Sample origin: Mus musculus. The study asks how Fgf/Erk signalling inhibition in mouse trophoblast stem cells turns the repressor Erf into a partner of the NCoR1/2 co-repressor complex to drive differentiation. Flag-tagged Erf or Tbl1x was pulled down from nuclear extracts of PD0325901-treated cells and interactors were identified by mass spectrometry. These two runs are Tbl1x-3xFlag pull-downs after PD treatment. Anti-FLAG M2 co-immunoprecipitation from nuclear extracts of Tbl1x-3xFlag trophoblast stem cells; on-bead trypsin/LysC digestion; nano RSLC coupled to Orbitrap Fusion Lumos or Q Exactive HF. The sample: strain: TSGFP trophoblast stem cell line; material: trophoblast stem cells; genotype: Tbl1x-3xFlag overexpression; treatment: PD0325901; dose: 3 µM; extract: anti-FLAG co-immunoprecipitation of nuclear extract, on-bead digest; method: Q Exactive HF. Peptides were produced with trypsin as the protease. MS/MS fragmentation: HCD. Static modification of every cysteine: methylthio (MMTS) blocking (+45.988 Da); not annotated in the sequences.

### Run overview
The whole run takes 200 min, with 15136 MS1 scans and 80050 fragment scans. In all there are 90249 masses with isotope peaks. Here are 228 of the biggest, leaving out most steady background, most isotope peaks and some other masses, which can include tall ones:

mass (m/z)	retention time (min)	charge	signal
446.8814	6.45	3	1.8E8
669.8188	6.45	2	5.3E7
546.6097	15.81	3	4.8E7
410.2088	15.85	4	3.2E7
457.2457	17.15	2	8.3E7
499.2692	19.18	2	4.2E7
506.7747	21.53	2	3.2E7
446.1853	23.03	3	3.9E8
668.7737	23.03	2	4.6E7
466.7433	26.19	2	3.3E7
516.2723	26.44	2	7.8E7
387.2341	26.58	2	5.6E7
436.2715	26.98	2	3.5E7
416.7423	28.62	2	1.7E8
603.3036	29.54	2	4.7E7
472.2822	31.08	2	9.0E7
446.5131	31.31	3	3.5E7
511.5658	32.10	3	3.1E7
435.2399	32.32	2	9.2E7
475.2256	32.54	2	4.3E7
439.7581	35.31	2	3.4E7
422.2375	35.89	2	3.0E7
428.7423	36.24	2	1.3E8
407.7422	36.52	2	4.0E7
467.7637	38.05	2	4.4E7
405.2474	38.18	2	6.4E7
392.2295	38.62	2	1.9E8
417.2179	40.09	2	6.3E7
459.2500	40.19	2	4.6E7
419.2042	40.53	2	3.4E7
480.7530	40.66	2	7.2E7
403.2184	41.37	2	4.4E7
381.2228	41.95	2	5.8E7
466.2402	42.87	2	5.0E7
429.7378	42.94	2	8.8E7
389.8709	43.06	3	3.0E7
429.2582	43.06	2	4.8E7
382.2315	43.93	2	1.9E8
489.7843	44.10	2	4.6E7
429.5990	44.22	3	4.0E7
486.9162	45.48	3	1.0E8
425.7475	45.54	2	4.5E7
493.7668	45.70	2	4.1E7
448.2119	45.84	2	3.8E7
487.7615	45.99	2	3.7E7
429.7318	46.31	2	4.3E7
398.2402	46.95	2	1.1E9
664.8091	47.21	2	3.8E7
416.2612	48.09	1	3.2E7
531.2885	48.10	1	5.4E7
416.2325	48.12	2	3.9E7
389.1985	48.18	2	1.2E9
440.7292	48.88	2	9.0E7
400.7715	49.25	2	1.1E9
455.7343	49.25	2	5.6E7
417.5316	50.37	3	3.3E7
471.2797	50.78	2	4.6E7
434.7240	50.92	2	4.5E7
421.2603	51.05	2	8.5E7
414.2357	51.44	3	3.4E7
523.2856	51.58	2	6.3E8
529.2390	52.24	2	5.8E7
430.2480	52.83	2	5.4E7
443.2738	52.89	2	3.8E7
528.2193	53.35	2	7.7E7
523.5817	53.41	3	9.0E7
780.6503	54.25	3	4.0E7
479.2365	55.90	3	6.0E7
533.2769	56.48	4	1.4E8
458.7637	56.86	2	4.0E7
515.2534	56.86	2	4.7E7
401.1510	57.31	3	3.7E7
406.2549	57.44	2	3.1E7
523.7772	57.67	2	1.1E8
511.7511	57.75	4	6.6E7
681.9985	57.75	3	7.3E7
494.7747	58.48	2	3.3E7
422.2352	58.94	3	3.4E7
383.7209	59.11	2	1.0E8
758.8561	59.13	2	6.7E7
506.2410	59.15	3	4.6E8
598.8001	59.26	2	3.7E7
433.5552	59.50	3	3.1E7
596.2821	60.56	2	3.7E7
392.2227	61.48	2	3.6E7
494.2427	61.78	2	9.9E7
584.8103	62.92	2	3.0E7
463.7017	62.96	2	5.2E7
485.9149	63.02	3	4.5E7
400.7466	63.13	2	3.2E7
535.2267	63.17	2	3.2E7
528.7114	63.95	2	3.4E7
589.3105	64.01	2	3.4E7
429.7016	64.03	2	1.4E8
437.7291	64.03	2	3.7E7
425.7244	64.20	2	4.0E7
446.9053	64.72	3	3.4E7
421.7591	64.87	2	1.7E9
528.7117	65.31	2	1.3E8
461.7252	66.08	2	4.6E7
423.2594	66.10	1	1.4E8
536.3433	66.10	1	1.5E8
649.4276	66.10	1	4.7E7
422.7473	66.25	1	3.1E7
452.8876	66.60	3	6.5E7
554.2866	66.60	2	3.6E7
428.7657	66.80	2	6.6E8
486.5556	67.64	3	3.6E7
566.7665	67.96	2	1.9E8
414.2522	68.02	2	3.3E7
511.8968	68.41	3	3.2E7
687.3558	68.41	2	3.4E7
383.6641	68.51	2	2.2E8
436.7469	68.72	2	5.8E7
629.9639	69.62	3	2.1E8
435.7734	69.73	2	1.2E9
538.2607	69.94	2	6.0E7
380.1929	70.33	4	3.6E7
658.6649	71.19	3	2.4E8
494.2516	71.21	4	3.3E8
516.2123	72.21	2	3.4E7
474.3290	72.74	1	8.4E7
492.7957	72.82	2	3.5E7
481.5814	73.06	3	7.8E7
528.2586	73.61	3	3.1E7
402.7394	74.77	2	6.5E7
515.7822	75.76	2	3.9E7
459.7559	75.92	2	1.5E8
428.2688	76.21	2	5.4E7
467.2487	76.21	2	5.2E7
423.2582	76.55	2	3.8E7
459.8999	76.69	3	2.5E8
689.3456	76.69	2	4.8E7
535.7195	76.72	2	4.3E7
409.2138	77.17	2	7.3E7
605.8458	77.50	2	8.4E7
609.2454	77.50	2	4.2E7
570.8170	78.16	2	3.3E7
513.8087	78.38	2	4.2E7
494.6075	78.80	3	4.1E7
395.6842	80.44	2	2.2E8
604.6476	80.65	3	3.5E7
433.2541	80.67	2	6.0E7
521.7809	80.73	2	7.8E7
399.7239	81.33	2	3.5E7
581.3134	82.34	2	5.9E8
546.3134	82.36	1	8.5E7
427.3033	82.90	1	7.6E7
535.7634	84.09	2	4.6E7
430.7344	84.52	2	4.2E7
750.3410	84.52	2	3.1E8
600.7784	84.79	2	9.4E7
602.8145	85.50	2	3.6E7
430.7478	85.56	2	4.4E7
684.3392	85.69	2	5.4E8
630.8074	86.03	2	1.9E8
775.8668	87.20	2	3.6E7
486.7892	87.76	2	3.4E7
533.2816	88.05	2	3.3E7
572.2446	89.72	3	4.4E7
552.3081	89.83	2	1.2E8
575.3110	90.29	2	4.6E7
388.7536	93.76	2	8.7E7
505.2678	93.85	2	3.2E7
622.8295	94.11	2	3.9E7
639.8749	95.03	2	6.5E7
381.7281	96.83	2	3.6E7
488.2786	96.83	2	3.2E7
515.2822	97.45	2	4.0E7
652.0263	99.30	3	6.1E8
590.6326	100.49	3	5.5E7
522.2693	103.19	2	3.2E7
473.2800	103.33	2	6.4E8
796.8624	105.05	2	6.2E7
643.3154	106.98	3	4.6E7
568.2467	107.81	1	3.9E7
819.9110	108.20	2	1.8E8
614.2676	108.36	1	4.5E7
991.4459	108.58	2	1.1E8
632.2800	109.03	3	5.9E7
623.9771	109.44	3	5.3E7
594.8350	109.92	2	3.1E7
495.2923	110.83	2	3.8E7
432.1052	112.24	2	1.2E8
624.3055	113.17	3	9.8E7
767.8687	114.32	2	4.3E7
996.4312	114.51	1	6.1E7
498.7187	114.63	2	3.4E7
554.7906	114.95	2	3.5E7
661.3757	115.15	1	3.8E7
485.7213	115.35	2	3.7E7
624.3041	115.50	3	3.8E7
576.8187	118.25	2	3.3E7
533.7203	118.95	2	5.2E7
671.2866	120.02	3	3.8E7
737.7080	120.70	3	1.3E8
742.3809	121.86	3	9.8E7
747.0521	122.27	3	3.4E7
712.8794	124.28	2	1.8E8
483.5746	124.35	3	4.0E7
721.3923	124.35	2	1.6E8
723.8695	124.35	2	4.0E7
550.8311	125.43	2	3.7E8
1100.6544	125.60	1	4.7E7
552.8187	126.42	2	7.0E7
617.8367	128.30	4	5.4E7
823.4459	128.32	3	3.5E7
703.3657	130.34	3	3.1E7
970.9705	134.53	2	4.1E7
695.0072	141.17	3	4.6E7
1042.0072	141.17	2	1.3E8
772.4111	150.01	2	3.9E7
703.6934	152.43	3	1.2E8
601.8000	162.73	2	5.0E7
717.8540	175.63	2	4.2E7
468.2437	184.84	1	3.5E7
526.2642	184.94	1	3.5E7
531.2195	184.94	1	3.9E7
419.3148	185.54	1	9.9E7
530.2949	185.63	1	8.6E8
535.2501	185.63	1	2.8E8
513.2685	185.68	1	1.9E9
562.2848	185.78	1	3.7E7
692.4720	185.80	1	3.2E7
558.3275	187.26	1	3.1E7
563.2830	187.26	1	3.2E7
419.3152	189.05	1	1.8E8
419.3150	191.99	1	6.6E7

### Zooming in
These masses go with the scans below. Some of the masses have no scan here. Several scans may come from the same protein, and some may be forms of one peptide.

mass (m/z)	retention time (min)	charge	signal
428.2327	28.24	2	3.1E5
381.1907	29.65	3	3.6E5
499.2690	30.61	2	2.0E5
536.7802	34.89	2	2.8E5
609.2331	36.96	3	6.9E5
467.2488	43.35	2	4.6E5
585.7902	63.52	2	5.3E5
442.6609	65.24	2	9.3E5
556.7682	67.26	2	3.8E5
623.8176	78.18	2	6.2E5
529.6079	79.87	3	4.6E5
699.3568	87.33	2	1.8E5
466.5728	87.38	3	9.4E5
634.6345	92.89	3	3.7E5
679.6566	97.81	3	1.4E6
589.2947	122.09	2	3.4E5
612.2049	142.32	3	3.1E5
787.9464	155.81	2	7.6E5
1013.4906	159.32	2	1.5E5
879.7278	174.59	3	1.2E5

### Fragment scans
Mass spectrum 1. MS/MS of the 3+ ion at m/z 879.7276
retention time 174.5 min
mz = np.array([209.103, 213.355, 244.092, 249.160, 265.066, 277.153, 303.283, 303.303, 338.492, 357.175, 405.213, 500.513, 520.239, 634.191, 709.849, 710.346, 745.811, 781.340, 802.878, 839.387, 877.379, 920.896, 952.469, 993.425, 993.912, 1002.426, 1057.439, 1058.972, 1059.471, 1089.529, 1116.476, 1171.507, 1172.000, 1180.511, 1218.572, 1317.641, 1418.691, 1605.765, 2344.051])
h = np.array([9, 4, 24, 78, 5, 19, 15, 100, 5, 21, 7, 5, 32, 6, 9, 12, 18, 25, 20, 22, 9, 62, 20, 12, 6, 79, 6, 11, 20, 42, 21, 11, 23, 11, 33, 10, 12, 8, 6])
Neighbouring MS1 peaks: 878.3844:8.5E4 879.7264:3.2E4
Peptide call: YIQDIYSCGETVEHLEESTAFR picked at isotope +1 (near certain, 99%)
Source protein: Cell division cycle protein 23 homolog (Cdc23, Q8BGZ4)
Annotation: 244.092 [int(QD)]; 249.160 [a2]; 277.153 [b2]; 357.175 [int(IQD)]; 405.213 [b3]; 520.239 [b4]; 709.849 [y12 2+]; 710.346 [y6]; 802.878 [y14 2+]; 839.387 [y7]; 877.379 [y15 2+]; 920.896 [y16 2+]; 952.469 [y8]; 993.425 [y17-H2O 2+]; 993.912 [y17-NH3 2+]; 1002.426 [y17 2+]; 1058.972 [y18 2+]; 1059.471 [y18 2+ M+1]; 1089.529 [y9]; 1116.476 [y19 2+]; 1171.507 [y20-H2O 2+]; 1172.000 [y20-NH3 2+]; 1180.511 [y20 2+]; 1218.572 [y10]; 1317.641 [y11]; 1418.691 [y12]

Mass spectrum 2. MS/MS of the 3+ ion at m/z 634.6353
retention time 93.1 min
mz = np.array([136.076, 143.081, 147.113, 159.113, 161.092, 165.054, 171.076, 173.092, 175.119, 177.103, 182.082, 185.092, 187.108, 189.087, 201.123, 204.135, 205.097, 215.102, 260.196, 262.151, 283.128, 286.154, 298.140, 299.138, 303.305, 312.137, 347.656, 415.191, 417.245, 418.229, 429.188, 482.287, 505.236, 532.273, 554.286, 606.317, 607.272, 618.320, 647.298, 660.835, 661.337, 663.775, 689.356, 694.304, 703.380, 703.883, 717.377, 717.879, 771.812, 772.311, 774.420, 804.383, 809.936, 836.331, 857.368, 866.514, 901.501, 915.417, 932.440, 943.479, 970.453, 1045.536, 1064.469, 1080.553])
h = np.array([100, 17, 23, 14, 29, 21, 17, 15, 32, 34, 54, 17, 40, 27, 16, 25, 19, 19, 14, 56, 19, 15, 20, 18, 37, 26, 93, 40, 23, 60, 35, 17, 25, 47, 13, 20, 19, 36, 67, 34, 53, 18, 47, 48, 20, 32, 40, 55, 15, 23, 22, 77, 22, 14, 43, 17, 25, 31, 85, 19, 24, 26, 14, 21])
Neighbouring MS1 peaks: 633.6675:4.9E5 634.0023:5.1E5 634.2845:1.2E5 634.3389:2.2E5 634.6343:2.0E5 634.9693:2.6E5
Peptide call: HGGHSFAYLQDALQDSR (near certain, 99%)
Source protein: E3 ubiquitin-protein ligase TRIM71 (Trim71, Q1PSW8)
Annotation: 136.076 [Y immonium]; 175.119 [y1]; 262.151 [y2]; 312.137 [b6 2+]; 347.656 [b7 2+]; 429.188 [b8 2+]; 505.236 [y4]; 607.272 [b11 2+]; 618.320 [y5]; 689.356 [y6]; 694.304 [b7]; 804.383 [y7]; 857.368 [b8]; 915.417 [y8-NH3]; 932.440 [y8]; 970.453 [b9]; 1045.536 [y9]

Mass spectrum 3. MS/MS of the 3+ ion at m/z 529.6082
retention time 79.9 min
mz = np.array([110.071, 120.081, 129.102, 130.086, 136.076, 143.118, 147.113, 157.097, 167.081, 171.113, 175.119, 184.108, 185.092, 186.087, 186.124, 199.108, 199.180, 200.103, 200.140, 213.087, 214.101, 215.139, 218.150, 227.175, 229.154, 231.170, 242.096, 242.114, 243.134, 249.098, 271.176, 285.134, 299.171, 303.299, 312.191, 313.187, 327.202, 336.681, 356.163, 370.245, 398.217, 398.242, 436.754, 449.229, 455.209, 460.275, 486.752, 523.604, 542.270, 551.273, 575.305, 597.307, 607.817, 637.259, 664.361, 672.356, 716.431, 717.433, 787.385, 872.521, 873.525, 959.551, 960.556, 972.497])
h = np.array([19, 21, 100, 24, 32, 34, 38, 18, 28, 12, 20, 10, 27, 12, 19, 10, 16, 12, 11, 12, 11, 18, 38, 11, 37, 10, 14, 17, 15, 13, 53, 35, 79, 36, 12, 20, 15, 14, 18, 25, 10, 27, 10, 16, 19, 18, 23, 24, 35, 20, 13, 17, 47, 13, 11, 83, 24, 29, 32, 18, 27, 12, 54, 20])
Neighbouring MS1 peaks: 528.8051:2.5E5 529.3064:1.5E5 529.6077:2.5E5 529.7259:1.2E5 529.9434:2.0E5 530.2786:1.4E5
Peptide call: QMILEGKDPDLEAK (near certain, 99%)
Source protein: Probable ATP-dependent RNA helicase DDX49 (Ddx49, Q4FZF3)
Annotation: 129.102 [y1-H2O]; 130.086 [y1-NH3]; 147.113 [y1]; 200.140 [y2-H2O]; 218.150 [y2]; 242.096 [b2-H2O]; 336.681 [y6 2+]; 356.163 [b3-NH3]; 449.229 [b8-H2O 2+]; 460.275 [y4]; 486.752 [y9 2+]; 523.604 [p-H2O 3+]; 542.270 [y10-H2O 2+]; 551.273 [y10 2+]; 575.305 [y5]; 597.307 [b5-H2O]; 607.817 [y11 2+]; 664.361 [y12 2+]; 672.356 [y6]; 787.385 [y7]; 972.497 [y9]

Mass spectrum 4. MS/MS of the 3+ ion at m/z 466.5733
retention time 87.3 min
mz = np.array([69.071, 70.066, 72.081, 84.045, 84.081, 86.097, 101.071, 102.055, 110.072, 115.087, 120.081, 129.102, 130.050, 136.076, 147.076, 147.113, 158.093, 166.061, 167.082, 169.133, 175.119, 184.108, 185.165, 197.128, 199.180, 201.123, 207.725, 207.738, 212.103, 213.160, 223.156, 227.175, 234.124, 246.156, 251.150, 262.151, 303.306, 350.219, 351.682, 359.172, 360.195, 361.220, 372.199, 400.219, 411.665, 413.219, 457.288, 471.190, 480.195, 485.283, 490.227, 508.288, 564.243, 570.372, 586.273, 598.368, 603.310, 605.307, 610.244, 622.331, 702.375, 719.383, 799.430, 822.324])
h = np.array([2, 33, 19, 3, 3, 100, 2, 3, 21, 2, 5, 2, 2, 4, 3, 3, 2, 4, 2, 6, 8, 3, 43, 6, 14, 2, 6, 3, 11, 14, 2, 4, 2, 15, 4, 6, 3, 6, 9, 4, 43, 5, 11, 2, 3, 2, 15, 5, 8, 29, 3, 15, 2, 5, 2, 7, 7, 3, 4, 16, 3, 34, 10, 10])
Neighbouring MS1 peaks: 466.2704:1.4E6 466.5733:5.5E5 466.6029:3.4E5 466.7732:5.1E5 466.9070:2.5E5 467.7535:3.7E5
Peptide call: LLVIHPDCQSAR (near certain, 99%)
Source protein: E3 ubiquitin-protein ligase TRIM71 (Trim71, Q1PSW8)
Annotation: 70.066 [P immonium]; 72.081 [V immonium]; 84.045 [Q-NH3 immonium]; 86.097 [L/I immonium]; 101.071 [Q immonium]; 110.072 [H immonium]; 158.093 [y1-NH3]; 175.119 [y1]; 199.180 [a2]; 227.175 [b2]; 246.156 [y2]; 350.219 [int(VIH)]; 411.665 [y7 2+]; 471.190 [y8-H2O 2+]; 480.195 [y8 2+]; 586.273 [y10 2+]; 610.244 [y5]; 822.324 [y7]
Another precursor seems to contribute: RTNIIPVLEDAR (3+, m/z 466.27): 372.199 [b3]; 485.283 [b4]; 490.227 [y4]; 598.368 [b5]; 603.310 [y5]; 702.375 [y6]; 799.430 [y7]

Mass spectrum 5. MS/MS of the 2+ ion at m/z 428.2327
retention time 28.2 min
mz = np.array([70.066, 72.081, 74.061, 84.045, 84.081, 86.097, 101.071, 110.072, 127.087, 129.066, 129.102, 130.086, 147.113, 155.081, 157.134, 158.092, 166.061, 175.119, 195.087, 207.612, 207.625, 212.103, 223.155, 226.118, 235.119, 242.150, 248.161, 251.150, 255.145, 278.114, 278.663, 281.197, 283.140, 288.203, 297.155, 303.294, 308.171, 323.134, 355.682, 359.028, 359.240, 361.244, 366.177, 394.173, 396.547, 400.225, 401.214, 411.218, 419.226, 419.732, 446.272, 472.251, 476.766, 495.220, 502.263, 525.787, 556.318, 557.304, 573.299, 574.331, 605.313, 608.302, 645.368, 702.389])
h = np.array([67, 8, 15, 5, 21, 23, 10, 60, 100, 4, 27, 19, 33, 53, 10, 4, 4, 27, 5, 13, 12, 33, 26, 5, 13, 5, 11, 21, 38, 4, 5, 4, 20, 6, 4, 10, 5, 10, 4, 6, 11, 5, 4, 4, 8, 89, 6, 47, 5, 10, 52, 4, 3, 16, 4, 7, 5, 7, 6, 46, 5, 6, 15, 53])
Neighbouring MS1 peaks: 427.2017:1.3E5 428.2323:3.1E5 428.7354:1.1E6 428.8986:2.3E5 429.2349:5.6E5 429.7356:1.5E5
Peptide call: HIEDLTK (near certain, 98%)
Source protein: GRIP and coiled-coil domain-containing protein 2 (Gcc2, Q8CHG3)
Annotation: 74.061 [T immonium]; 84.045 [E-H2O immonium]; 84.081 [K-NH3 immonium]; 86.097 [L/I immonium]; 110.072 [H immonium]; 129.102 [y1-H2O]; 130.086 [y1-NH3]; 147.113 [y1]; 223.155 [a2]; 248.161 [y2]; 251.150 [b2]; 361.244 [y3]; 419.226 [p-H2O 2+]; 495.220 [b4]; 605.313 [y5]; 608.302 [b5]

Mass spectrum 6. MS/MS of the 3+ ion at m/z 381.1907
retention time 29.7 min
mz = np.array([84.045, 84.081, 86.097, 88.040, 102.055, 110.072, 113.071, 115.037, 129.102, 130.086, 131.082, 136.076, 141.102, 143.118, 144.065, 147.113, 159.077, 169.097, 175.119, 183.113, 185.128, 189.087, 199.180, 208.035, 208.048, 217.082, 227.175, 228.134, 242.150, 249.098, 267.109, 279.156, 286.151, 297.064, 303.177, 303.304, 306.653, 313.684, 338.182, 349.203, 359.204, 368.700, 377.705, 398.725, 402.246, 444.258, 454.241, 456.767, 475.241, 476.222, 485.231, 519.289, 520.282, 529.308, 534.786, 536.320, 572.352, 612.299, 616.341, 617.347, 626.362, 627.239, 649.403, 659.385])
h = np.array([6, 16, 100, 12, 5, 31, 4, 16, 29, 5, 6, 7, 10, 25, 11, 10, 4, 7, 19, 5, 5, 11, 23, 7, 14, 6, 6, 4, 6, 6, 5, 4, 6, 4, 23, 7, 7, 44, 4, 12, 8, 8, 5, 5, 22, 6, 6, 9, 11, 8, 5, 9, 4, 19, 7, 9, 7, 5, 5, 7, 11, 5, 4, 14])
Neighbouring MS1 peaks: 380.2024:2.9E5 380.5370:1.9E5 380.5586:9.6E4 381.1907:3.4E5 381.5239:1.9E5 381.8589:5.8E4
Peptide call: DTEHSGLVQR (near certain, 99%)
Source protein: Golgin subfamily A member 4 (Golga4, Q91VW5)
Annotation: 84.045 [E-H2O immonium]; 86.097 [L/I immonium]; 88.040 [a1]; 102.055 [E immonium]; 110.072 [H immonium]; 175.119 [y1]; 189.087 [a2]; 217.082 [b2]; 286.151 [y2-NH3]; 303.177 [y2]; 398.725 [y7 2+]; 402.246 [y3]; 454.241 [y8-H2O 2+]; 572.352 [y5]; 627.239 [b6]; 659.385 [y6]

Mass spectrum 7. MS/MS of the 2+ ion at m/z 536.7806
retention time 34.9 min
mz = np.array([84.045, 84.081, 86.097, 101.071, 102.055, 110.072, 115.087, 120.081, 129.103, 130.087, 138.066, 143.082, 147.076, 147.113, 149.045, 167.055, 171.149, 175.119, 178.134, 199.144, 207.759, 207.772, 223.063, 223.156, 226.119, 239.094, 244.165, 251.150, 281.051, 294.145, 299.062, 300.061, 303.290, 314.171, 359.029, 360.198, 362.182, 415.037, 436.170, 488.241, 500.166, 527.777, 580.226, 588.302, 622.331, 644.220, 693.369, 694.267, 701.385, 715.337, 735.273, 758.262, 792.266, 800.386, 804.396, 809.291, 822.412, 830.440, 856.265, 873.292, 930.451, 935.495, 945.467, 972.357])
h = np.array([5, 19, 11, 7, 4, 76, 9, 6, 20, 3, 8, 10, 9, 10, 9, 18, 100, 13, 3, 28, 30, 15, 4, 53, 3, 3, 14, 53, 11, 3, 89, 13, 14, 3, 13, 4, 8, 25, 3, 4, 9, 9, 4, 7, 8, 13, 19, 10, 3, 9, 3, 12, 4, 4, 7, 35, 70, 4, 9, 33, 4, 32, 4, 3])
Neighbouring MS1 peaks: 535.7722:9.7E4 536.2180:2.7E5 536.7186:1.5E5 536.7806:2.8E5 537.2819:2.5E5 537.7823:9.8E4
Peptide call: unidentified

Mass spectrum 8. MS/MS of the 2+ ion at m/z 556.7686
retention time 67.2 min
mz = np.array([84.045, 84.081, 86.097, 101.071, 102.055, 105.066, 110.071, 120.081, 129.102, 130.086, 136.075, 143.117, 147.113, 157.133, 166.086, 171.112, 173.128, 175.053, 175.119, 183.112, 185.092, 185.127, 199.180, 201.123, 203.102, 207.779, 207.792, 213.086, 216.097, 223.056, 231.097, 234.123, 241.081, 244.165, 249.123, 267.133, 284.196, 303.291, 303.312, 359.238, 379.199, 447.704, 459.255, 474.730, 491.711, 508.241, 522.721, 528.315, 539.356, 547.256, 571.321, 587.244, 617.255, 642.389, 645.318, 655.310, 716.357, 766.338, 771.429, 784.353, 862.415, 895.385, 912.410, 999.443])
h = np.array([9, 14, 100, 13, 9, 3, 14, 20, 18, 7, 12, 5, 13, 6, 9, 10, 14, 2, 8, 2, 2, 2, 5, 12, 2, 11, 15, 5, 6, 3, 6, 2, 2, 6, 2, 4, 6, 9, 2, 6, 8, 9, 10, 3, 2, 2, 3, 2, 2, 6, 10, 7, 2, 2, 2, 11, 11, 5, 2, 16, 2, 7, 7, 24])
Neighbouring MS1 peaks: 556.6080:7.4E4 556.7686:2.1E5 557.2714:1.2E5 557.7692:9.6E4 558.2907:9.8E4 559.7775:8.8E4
Peptide call: ISQEFETMK (near certain, 99%)
Source protein: GRIP and coiled-coil domain-containing protein 2 (Gcc2, Q8CHG3)
Annotation: 84.045 [E-H2O immonium]; 84.081 [K-NH3 immonium]; 86.097 [L/I immonium]; 101.071 [Q immonium]; 102.055 [E immonium]; 120.081 [F immonium]; 129.102 [y1-H2O]; 130.086 [y1-NH3]; 147.113 [y1]; 173.128 [a2]; 183.112 [b2-H2O]; 201.123 [b2]; 203.102 [int(ET-CO)]; 213.086 [int(ET-H2O)]; 216.097 [int(SQ)]; 231.097 [int(ET)]; 379.199 [y3]; 447.704 [y7-H2O 2+]; 491.711 [y8-NH3 2+]; 508.241 [y4]; 655.310 [y5]; 766.338 [y6-H2O]; 784.353 [y6]; 895.385 [y7-NH3]; 912.410 [y7]; 999.443 [y8]

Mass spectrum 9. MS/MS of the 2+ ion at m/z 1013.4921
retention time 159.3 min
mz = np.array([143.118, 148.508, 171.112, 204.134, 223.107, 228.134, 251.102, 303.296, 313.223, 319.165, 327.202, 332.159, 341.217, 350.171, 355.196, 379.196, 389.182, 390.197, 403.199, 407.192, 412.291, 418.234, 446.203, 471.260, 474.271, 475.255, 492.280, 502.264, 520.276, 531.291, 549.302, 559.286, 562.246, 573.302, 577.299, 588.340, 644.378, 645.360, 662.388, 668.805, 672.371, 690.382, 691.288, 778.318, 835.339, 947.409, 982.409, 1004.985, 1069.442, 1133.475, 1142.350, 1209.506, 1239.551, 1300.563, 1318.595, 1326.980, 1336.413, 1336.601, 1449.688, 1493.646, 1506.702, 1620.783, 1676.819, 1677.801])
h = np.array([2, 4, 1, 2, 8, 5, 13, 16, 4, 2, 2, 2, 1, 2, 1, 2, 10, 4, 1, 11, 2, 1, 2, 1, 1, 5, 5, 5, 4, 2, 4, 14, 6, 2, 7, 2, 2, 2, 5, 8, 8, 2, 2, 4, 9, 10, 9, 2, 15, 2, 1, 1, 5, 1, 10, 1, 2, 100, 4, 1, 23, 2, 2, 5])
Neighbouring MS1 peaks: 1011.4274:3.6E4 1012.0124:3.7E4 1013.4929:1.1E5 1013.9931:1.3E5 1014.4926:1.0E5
Peptide call: SYVGIGLPGLSFGSEGDGEGK (near certain, 99%)
Source protein: E3 ubiquitin-protein ligase TRIM71 (Trim71, Q1PSW8)
Annotation: 143.118 [int(GI-CO)]; 171.112 [int(GI)]; 204.134 [y2]; 223.107 [a2]; 228.134 [int(GIG)]; 251.102 [b2]; 327.202 [int(VGIG)]; 332.159 [b3-H2O]; 341.217 [int(GIGL)]; 350.171 [b3]; 355.196 [int(PGLS)]; 379.196 [a4]; 389.182 [b4-H2O]; 390.197 [y4]; 407.192 [b4]; 492.280 [a5]; 502.264 [b5-H2O]; 520.276 [b5]; 549.302 [a6]; 559.286 [b6-H2O]; 562.246 [y6]; 577.299 [b6]; 662.388 [a7]; 668.805 [y14 2+]; 672.371 [b7-H2O]; 690.382 [b7]; 691.288 [y7]; 778.318 [y8]; 835.339 [y9]; 982.409 [y10]; 1004.985 [p-NH3 2+]; 1069.442 [y11]; 1239.551 [y13]; 1318.595 [y14-H2O]; 1336.601 [y14]; 1449.688 [y15]; 1506.702 [y16]; 1676.819 [y18]

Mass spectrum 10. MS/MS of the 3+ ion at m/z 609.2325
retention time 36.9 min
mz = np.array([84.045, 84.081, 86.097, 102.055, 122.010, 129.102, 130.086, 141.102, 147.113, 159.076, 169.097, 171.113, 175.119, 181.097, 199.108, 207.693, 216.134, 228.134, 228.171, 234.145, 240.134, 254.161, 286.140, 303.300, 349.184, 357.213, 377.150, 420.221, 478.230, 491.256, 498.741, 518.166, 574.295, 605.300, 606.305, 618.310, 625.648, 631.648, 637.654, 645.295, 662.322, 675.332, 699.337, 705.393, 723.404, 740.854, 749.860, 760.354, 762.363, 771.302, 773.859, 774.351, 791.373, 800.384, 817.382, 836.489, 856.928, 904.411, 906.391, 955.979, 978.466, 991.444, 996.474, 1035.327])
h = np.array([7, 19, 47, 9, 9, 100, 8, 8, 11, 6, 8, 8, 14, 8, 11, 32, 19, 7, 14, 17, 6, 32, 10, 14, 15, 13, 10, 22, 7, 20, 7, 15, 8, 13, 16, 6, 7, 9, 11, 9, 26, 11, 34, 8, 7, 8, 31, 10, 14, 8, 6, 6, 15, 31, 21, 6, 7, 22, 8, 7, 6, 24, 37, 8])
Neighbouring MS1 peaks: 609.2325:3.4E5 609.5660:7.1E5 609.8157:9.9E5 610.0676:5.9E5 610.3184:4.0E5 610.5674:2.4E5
Peptide call: RPHGCSSCDEGNAASSR (near certain, 99%)
Source protein: E3 ubiquitin-protein ligase TRIM71 (Trim71, Q1PSW8)
Annotation: 84.045 [E-H2O immonium]; 102.055 [E immonium]; 175.119 [y1]; 254.161 [b2]; 349.184 [y3]; 377.150 [b7-H2O 2+]; 420.221 [y4]; 491.256 [y5]; 518.166 [b9 2+]; 605.300 [y6]; 645.295 [y7-NH3]; 662.322 [y7]; 771.302 [b7]; 906.391 [y9]; 1035.327 [b9]
Another precursor seems to contribute: GGISSGGEGVQDR (2+, m/z 609.79): 228.134 [b3]; 574.295 [y5]; 760.354 [y7]; 817.382 [y8]; 904.411 [y9]; 991.444 [y10]

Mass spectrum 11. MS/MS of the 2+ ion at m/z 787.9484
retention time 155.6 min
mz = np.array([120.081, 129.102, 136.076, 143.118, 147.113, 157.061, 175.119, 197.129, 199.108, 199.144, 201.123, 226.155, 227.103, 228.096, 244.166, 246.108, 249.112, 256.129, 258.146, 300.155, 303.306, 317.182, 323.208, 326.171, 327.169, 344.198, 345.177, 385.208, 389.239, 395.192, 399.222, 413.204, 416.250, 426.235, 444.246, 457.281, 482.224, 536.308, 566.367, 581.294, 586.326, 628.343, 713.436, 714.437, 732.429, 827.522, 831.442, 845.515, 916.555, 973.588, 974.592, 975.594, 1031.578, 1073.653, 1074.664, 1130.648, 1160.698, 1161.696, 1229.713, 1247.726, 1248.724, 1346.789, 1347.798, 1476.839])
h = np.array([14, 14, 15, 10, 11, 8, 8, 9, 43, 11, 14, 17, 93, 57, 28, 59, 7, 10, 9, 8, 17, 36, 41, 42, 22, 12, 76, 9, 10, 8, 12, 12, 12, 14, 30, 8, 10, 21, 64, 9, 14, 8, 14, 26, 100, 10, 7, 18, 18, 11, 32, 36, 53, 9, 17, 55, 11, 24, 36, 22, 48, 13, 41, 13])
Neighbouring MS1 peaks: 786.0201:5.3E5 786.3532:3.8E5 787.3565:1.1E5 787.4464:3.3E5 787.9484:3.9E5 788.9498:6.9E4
Peptide call: no reliable match
Part of the spectrum fits: SSAVVVDAIPVFLEK (2+, m/z 787.45): 147.113 [y1]; 246.108 [b3]; 345.177 [b4]; 389.239 [y3]; 444.246 [b5]; 536.308 [y4]; 732.429 [y6]; 845.515 [y7]; 916.555 [y8]; 1031.578 [y9]; 1130.648 [y10]; 1229.713 [y11]

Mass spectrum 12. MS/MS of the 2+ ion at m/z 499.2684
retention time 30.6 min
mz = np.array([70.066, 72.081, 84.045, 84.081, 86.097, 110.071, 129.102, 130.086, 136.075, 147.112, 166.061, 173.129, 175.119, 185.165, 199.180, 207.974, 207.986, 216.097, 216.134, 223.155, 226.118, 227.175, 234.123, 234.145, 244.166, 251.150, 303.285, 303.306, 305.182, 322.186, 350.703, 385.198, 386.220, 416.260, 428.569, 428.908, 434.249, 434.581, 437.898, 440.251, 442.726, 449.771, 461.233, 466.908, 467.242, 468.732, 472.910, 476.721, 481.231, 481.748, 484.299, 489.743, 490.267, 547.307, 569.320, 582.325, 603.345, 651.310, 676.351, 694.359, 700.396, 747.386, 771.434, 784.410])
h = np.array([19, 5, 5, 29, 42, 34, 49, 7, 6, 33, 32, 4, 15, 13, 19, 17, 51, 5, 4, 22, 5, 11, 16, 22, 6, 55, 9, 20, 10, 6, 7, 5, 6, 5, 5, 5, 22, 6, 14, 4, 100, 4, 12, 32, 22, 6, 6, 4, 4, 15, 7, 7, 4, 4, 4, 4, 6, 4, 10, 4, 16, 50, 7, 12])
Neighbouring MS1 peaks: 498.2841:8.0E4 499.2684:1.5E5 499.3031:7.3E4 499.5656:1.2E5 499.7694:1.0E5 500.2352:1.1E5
Peptide call: LHAEELASK (near certain, 99%)
Source protein: Golgin subfamily A member 4 (Golga4, Q91VW5)
Annotation: 84.045 [E-H2O immonium]; 84.081 [K-NH3 immonium]; 86.097 [L/I immonium]; 110.071 [H immonium]; 129.102 [y1-H2O]; 130.086 [y1-NH3]; 147.112 [y1]; 216.134 [y2-H2O]; 223.155 [a2]; 226.118 [b4 2+]; 234.145 [y2]; 251.150 [b2]; 305.182 [y3]; 322.186 [b3]; 442.726 [y8 2+]; 490.267 [p-H2O 2+]; 547.307 [y5]; 676.351 [y6]; 747.386 [y7]

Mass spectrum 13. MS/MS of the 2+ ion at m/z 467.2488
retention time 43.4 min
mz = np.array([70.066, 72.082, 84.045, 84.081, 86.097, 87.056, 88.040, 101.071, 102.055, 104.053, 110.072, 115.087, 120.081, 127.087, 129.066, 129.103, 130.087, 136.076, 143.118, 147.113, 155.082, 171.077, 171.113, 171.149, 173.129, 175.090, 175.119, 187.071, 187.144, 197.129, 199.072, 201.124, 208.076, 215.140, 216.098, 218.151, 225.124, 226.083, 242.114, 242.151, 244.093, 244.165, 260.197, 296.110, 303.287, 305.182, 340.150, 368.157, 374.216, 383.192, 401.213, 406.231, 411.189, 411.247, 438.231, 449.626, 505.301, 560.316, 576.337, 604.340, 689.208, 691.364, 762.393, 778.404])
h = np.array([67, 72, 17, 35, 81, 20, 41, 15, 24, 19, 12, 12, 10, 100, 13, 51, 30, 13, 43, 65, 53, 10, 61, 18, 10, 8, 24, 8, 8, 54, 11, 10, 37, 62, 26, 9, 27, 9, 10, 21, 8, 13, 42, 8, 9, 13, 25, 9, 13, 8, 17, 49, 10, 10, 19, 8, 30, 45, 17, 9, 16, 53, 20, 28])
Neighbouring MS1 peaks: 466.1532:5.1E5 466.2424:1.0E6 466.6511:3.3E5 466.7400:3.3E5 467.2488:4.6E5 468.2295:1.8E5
Peptide call: ELDAVTSAK (near certain, 99%)
Source protein: GRIP and coiled-coil domain-containing protein 2 (Gcc2, Q8CHG3)
Annotation: 72.082 [V immonium]; 84.045 [E-H2O immonium]; 84.081 [K-NH3 immonium]; 86.097 [L/I immonium]; 88.040 [D immonium]; 102.055 [a1]; 129.103 [y1-H2O]; 130.087 [y1-NH3]; 147.113 [y1]; 201.124 [y2-NH3]; 215.140 [a2]; 218.151 [y2]; 225.124 [b2-H2O]; 305.182 [y3]; 340.150 [b3-H2O]; 406.231 [y4]; 411.189 [b4-H2O]; 505.301 [y5]; 576.337 [y6]; 691.364 [y7]

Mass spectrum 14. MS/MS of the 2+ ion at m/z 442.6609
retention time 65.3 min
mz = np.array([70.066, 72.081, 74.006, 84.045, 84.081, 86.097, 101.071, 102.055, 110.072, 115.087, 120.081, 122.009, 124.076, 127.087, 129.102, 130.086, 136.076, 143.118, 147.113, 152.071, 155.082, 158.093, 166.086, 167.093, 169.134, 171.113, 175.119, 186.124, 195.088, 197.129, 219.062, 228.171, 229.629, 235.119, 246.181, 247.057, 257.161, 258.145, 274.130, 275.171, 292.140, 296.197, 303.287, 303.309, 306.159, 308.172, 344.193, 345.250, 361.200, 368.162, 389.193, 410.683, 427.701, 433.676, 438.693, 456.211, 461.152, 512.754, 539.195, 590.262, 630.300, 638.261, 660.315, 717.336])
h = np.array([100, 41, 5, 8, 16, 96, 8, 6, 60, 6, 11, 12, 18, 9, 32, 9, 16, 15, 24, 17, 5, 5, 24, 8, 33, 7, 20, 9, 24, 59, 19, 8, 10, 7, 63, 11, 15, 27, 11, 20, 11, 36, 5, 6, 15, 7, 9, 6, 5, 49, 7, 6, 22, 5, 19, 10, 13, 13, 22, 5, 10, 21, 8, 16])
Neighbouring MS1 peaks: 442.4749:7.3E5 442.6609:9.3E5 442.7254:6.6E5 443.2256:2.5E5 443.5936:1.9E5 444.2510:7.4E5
Peptide call: CPVCDQK (very likely, 95%)
Source protein: E3 ubiquitin-protein ligase TRIM71 (Trim71, Q1PSW8)
Annotation: 70.066 [P immonium]; 72.081 [V immonium]; 84.045 [Q-NH3 immonium]; 84.081 [K-NH3 immonium]; 101.071 [Q immonium]; 122.009 [a1]; 129.102 [y1-H2O]; 130.086 [y1-NH3]; 147.113 [y1]; 219.062 [a2]; 247.057 [b2]; 257.161 [y2-H2O]; 258.145 [y2-NH3]; 275.171 [y2]; 368.162 [y6 2+]; 461.152 [int(PVCD)]; 539.195 [y4]; 638.261 [y5]
Another precursor seems to contribute: GPHPPSGLLGHGPQEMR (4+, m/z 442.47): 155.082 [b2]; 175.119 [y1]; 292.140 [b3]; 306.159 [y2]; 389.193 [b4]; 630.300 [b7]; 660.315 [y5]; 717.336 [y6]

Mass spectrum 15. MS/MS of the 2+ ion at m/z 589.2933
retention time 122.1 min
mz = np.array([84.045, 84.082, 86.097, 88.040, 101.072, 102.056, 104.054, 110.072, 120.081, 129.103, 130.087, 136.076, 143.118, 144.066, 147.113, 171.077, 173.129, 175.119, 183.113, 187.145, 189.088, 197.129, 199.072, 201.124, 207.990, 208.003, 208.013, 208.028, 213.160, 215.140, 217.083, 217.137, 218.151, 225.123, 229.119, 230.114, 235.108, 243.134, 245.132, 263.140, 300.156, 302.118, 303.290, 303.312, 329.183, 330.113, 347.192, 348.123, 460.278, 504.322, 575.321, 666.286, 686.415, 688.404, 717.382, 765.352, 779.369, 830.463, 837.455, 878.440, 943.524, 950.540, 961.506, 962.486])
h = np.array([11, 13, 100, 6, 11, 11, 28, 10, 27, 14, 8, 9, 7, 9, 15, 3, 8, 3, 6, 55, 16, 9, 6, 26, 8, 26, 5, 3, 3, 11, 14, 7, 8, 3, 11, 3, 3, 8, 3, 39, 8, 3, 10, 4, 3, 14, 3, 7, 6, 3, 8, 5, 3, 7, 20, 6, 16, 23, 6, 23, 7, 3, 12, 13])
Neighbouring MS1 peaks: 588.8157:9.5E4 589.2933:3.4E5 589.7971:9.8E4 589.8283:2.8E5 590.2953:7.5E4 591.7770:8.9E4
Peptide call: DTMLQELEAK (near certain, 99%)
Source protein: GRIP and coiled-coil domain-containing protein 2 (Gcc2, Q8CHG3)
Annotation: 84.045 [E-H2O immonium]; 84.082 [K-NH3 immonium]; 86.097 [L/I immonium]; 88.040 [a1]; 101.072 [Q immonium]; 102.056 [E immonium]; 104.054 [M immonium]; 129.103 [y1-H2O]; 130.087 [y1-NH3]; 147.113 [y1]; 189.088 [a2]; 199.072 [b2-H2O]; 201.124 [y2-NH3]; 215.140 [int(EL-CO)]; 217.083 [b2]; 217.137 [int(ML-CO)]; 218.151 [y2]; 225.123 [int(EL-H2O)]; 243.134 [int(EL)]; 245.132 [int(ML)]; 329.183 [y3-H2O]; 330.113 [b3-H2O]; 347.192 [y3]; 348.123 [b3]; 460.278 [y4]; 717.382 [y6]; 830.463 [y7]; 961.506 [y8]

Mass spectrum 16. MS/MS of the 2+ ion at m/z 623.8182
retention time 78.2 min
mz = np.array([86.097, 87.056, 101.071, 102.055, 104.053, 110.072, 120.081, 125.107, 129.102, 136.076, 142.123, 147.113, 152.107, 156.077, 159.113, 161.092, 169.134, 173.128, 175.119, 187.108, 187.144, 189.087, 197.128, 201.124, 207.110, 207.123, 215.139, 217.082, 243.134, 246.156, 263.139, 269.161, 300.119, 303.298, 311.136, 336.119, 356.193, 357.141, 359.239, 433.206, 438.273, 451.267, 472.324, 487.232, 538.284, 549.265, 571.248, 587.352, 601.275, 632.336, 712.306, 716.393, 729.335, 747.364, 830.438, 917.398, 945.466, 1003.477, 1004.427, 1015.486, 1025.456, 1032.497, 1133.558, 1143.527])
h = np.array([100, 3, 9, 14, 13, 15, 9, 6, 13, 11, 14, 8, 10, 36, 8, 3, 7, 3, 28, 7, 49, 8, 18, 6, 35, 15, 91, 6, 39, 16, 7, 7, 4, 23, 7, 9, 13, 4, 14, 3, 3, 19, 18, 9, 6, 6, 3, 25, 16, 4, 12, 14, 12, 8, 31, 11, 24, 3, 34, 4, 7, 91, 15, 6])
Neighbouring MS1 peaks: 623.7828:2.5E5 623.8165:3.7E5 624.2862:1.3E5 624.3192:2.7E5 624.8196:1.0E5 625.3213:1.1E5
Peptide call: LTSDNEDLLAR (near certain, 99%)
Source protein: GRIP and coiled-coil domain-containing protein 2 (Gcc2, Q8CHG3)
Annotation: 86.097 [L/I immonium]; 87.056 [N immonium]; 102.055 [E immonium]; 161.092 [int(TS-CO)]; 175.119 [y1]; 187.144 [a2]; 189.087 [int(TS)]; 197.128 [b2-H2O]; 215.139 [b2]; 246.156 [y2]; 359.239 [y3]; 472.324 [y4]; 587.352 [y5]; 716.393 [y6]; 830.438 [y7]; 945.466 [y8]; 1032.497 [y9]

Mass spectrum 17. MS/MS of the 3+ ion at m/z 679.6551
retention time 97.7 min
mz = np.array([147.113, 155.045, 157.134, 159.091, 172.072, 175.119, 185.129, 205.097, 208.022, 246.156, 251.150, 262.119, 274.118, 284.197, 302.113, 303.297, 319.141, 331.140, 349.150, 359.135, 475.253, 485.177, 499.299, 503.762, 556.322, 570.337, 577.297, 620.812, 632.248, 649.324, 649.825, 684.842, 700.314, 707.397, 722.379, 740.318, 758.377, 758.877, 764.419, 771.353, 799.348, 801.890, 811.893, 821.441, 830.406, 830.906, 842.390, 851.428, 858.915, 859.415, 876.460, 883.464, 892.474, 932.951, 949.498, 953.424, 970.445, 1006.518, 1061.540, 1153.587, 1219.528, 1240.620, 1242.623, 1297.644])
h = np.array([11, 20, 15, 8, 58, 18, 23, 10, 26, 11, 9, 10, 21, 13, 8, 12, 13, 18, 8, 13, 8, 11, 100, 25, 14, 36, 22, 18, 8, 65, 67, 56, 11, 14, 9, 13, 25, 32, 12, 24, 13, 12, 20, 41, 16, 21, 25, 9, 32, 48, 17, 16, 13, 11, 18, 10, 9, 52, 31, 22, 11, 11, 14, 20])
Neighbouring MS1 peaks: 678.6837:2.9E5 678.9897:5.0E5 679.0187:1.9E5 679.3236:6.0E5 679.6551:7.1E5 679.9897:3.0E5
Peptide call: LHEQLTESEQAAQCYIK (very likely, 90%)
Source protein: Cell division cycle protein 23 homolog (Cdc23, Q8BGZ4)
Annotation: 147.113 [y1]; 251.150 [b2]; 700.314 [y5]; 722.379 [b6]; 771.353 [y6]; 842.390 [y7]; 851.428 [b7]; 953.424 [y8-NH3]; 970.445 [y8]

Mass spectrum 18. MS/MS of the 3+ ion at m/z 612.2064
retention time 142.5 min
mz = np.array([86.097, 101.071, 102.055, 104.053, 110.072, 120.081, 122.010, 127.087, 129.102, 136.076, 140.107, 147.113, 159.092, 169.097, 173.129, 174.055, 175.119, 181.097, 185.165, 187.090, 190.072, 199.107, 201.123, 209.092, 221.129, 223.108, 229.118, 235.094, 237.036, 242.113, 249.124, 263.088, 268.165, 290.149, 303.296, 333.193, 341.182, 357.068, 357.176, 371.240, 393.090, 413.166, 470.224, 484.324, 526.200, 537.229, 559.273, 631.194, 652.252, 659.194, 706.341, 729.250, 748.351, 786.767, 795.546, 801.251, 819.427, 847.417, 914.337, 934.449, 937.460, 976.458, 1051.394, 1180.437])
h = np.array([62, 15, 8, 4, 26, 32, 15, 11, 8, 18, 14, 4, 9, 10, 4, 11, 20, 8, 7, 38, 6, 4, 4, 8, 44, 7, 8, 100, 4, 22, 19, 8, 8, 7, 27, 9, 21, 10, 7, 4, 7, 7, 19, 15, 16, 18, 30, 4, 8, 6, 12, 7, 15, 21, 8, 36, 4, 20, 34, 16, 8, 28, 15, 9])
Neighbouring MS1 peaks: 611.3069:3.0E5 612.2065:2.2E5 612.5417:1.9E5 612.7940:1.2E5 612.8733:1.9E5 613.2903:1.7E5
Peptide call: CLDCQEHLCDNCVR (near certain, 99%)
Source protein: E3 ubiquitin-protein ligase TRIM71 (Trim71, Q1PSW8)
Annotation: 86.097 [L/I immonium]; 101.071 [Q immonium]; 102.055 [E immonium]; 110.072 [H immonium]; 122.010 [a1]; 175.119 [y1]; 235.094 [a2]; 263.088 [b2]; 393.090 [int(DCQ)]; 526.200 [y8 2+]; 537.229 [y4]; 652.252 [y5]; 729.250 [y11 2+]; 786.767 [y12 2+]; 801.251 [y6]; 914.337 [y7]; 1051.394 [y8]; 1180.437 [y9]
Another precursor seems to contribute: TFEVCDLPVR (2+, m/z 612.79): 249.124 [b2]; 371.240 [y3]; 484.324 [y4]; 748.351 [y6]; 847.417 [y7]; 976.458 [y8]

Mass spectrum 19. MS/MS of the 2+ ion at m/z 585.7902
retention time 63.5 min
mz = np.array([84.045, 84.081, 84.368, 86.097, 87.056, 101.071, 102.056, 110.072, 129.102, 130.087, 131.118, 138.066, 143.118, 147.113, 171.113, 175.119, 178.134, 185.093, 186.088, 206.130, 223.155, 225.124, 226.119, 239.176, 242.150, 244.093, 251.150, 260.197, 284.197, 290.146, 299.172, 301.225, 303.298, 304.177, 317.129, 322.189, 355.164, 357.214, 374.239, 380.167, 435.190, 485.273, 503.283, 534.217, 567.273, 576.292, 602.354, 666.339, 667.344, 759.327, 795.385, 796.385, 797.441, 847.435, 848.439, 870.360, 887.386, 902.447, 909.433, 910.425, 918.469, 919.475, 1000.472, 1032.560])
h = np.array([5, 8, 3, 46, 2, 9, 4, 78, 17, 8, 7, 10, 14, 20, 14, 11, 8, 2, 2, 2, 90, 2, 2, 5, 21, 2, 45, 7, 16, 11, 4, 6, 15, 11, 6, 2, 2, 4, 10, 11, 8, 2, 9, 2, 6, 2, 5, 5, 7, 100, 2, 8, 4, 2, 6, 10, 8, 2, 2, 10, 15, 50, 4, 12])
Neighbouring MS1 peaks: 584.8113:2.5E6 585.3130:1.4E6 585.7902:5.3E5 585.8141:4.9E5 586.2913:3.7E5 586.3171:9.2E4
Peptide call: GLLQPQEDDR (near certain, 99%)
Source protein: E3 ubiquitin-protein ligase TRIM71 (Trim71, Q1PSW8)
Annotation: 84.045 [E-H2O immonium]; 86.097 [L/I immonium]; 101.071 [Q immonium]; 102.056 [E immonium]; 143.118 [a2]; 171.113 [b2]; 175.119 [y1]; 284.197 [b3]; 290.146 [y2]; 355.164 [int(PQE)]; 380.167 [y6 2+]; 435.190 [y7-H2O 2+]; 534.217 [y4]; 759.327 [y6]; 870.360 [y7-NH3]; 887.386 [y7]; 1000.472 [y8]
Another precursor seems to contribute: HIANMVENLK (2+, m/z 584.81): 147.113 [y1]; 251.150 [b2]; 260.197 [y2]; 322.189 [b3]; 374.239 [y3]; 503.283 [y4]; 567.273 [b5]; 602.354 [y5]; 666.339 [b6]; 795.385 [b7]; 847.435 [y7]; 918.469 [y8]

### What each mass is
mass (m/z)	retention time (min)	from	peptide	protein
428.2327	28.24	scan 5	HIEDLTK	Gcc2
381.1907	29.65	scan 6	DTEHSGLVQR	Golga4
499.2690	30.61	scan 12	LHAEELASK	Golga4
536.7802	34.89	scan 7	not assigned	-
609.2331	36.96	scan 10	RPHGCSSCDEGNAASSR	Trim71
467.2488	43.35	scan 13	ELDAVTSAK	Gcc2
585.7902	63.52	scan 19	GLLQPQEDDR	Trim71
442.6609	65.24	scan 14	CPVCDQK	Trim71
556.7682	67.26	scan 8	ISQEFETMK	Gcc2
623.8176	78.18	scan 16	LTSDNEDLLAR	Gcc2
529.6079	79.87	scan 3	QMILEGKDPDLEAK	Ddx49
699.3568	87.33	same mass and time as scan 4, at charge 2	LLVIHPDCQSAR	Trim71
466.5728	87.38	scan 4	LLVIHPDCQSAR	Trim71
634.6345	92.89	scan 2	HGGHSFAYLQDALQDSR	Trim71
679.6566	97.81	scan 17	LHEQLTESEQAAQCYIK	Cdc23
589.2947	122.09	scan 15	DTMLQELEAK	Gcc2
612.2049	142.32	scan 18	CLDCQEHLCDNCVR	Trim71
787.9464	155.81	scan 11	not assigned	-
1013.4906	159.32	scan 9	SYVGIGLPGLSFGSEGDGEGK	Trim71
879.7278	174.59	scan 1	YIQDIYSCGETVEHLEESTAFR picked at isotope +1	Cdc23

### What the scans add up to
- Scans 1 and 17: 2 peptides of Cell division cycle protein 23 homolog (Cdc23, Q8BGZ4). These scans cover residues 476-514 of its 597 residues.
- Scans 2, 4, 9, 10, 14, 18 and 19: 7 peptides of E3 ubiquitin-protein ligase TRIM71 (Trim71, Q1PSW8). These scans cover residues 90-96, 182-212, 293-309, 436-445, 572-592 and 758-769 of its 855 residues.
- Scans 5, 8, 13, 15 and 16: 5 peptides of GRIP and coiled-coil domain-containing protein 2 (Gcc2, Q8CHG3). These scans cover residues 496-504, 574-583, 837-845, 1038-1044 and 1056-1066 of its 1680 residues.
- Scans 6 and 12: 2 peptides of Golgin subfamily A member 4 (Golga4, Q91VW5). These scans cover residues 504-512 and 1571-1580 of its 2238 residues.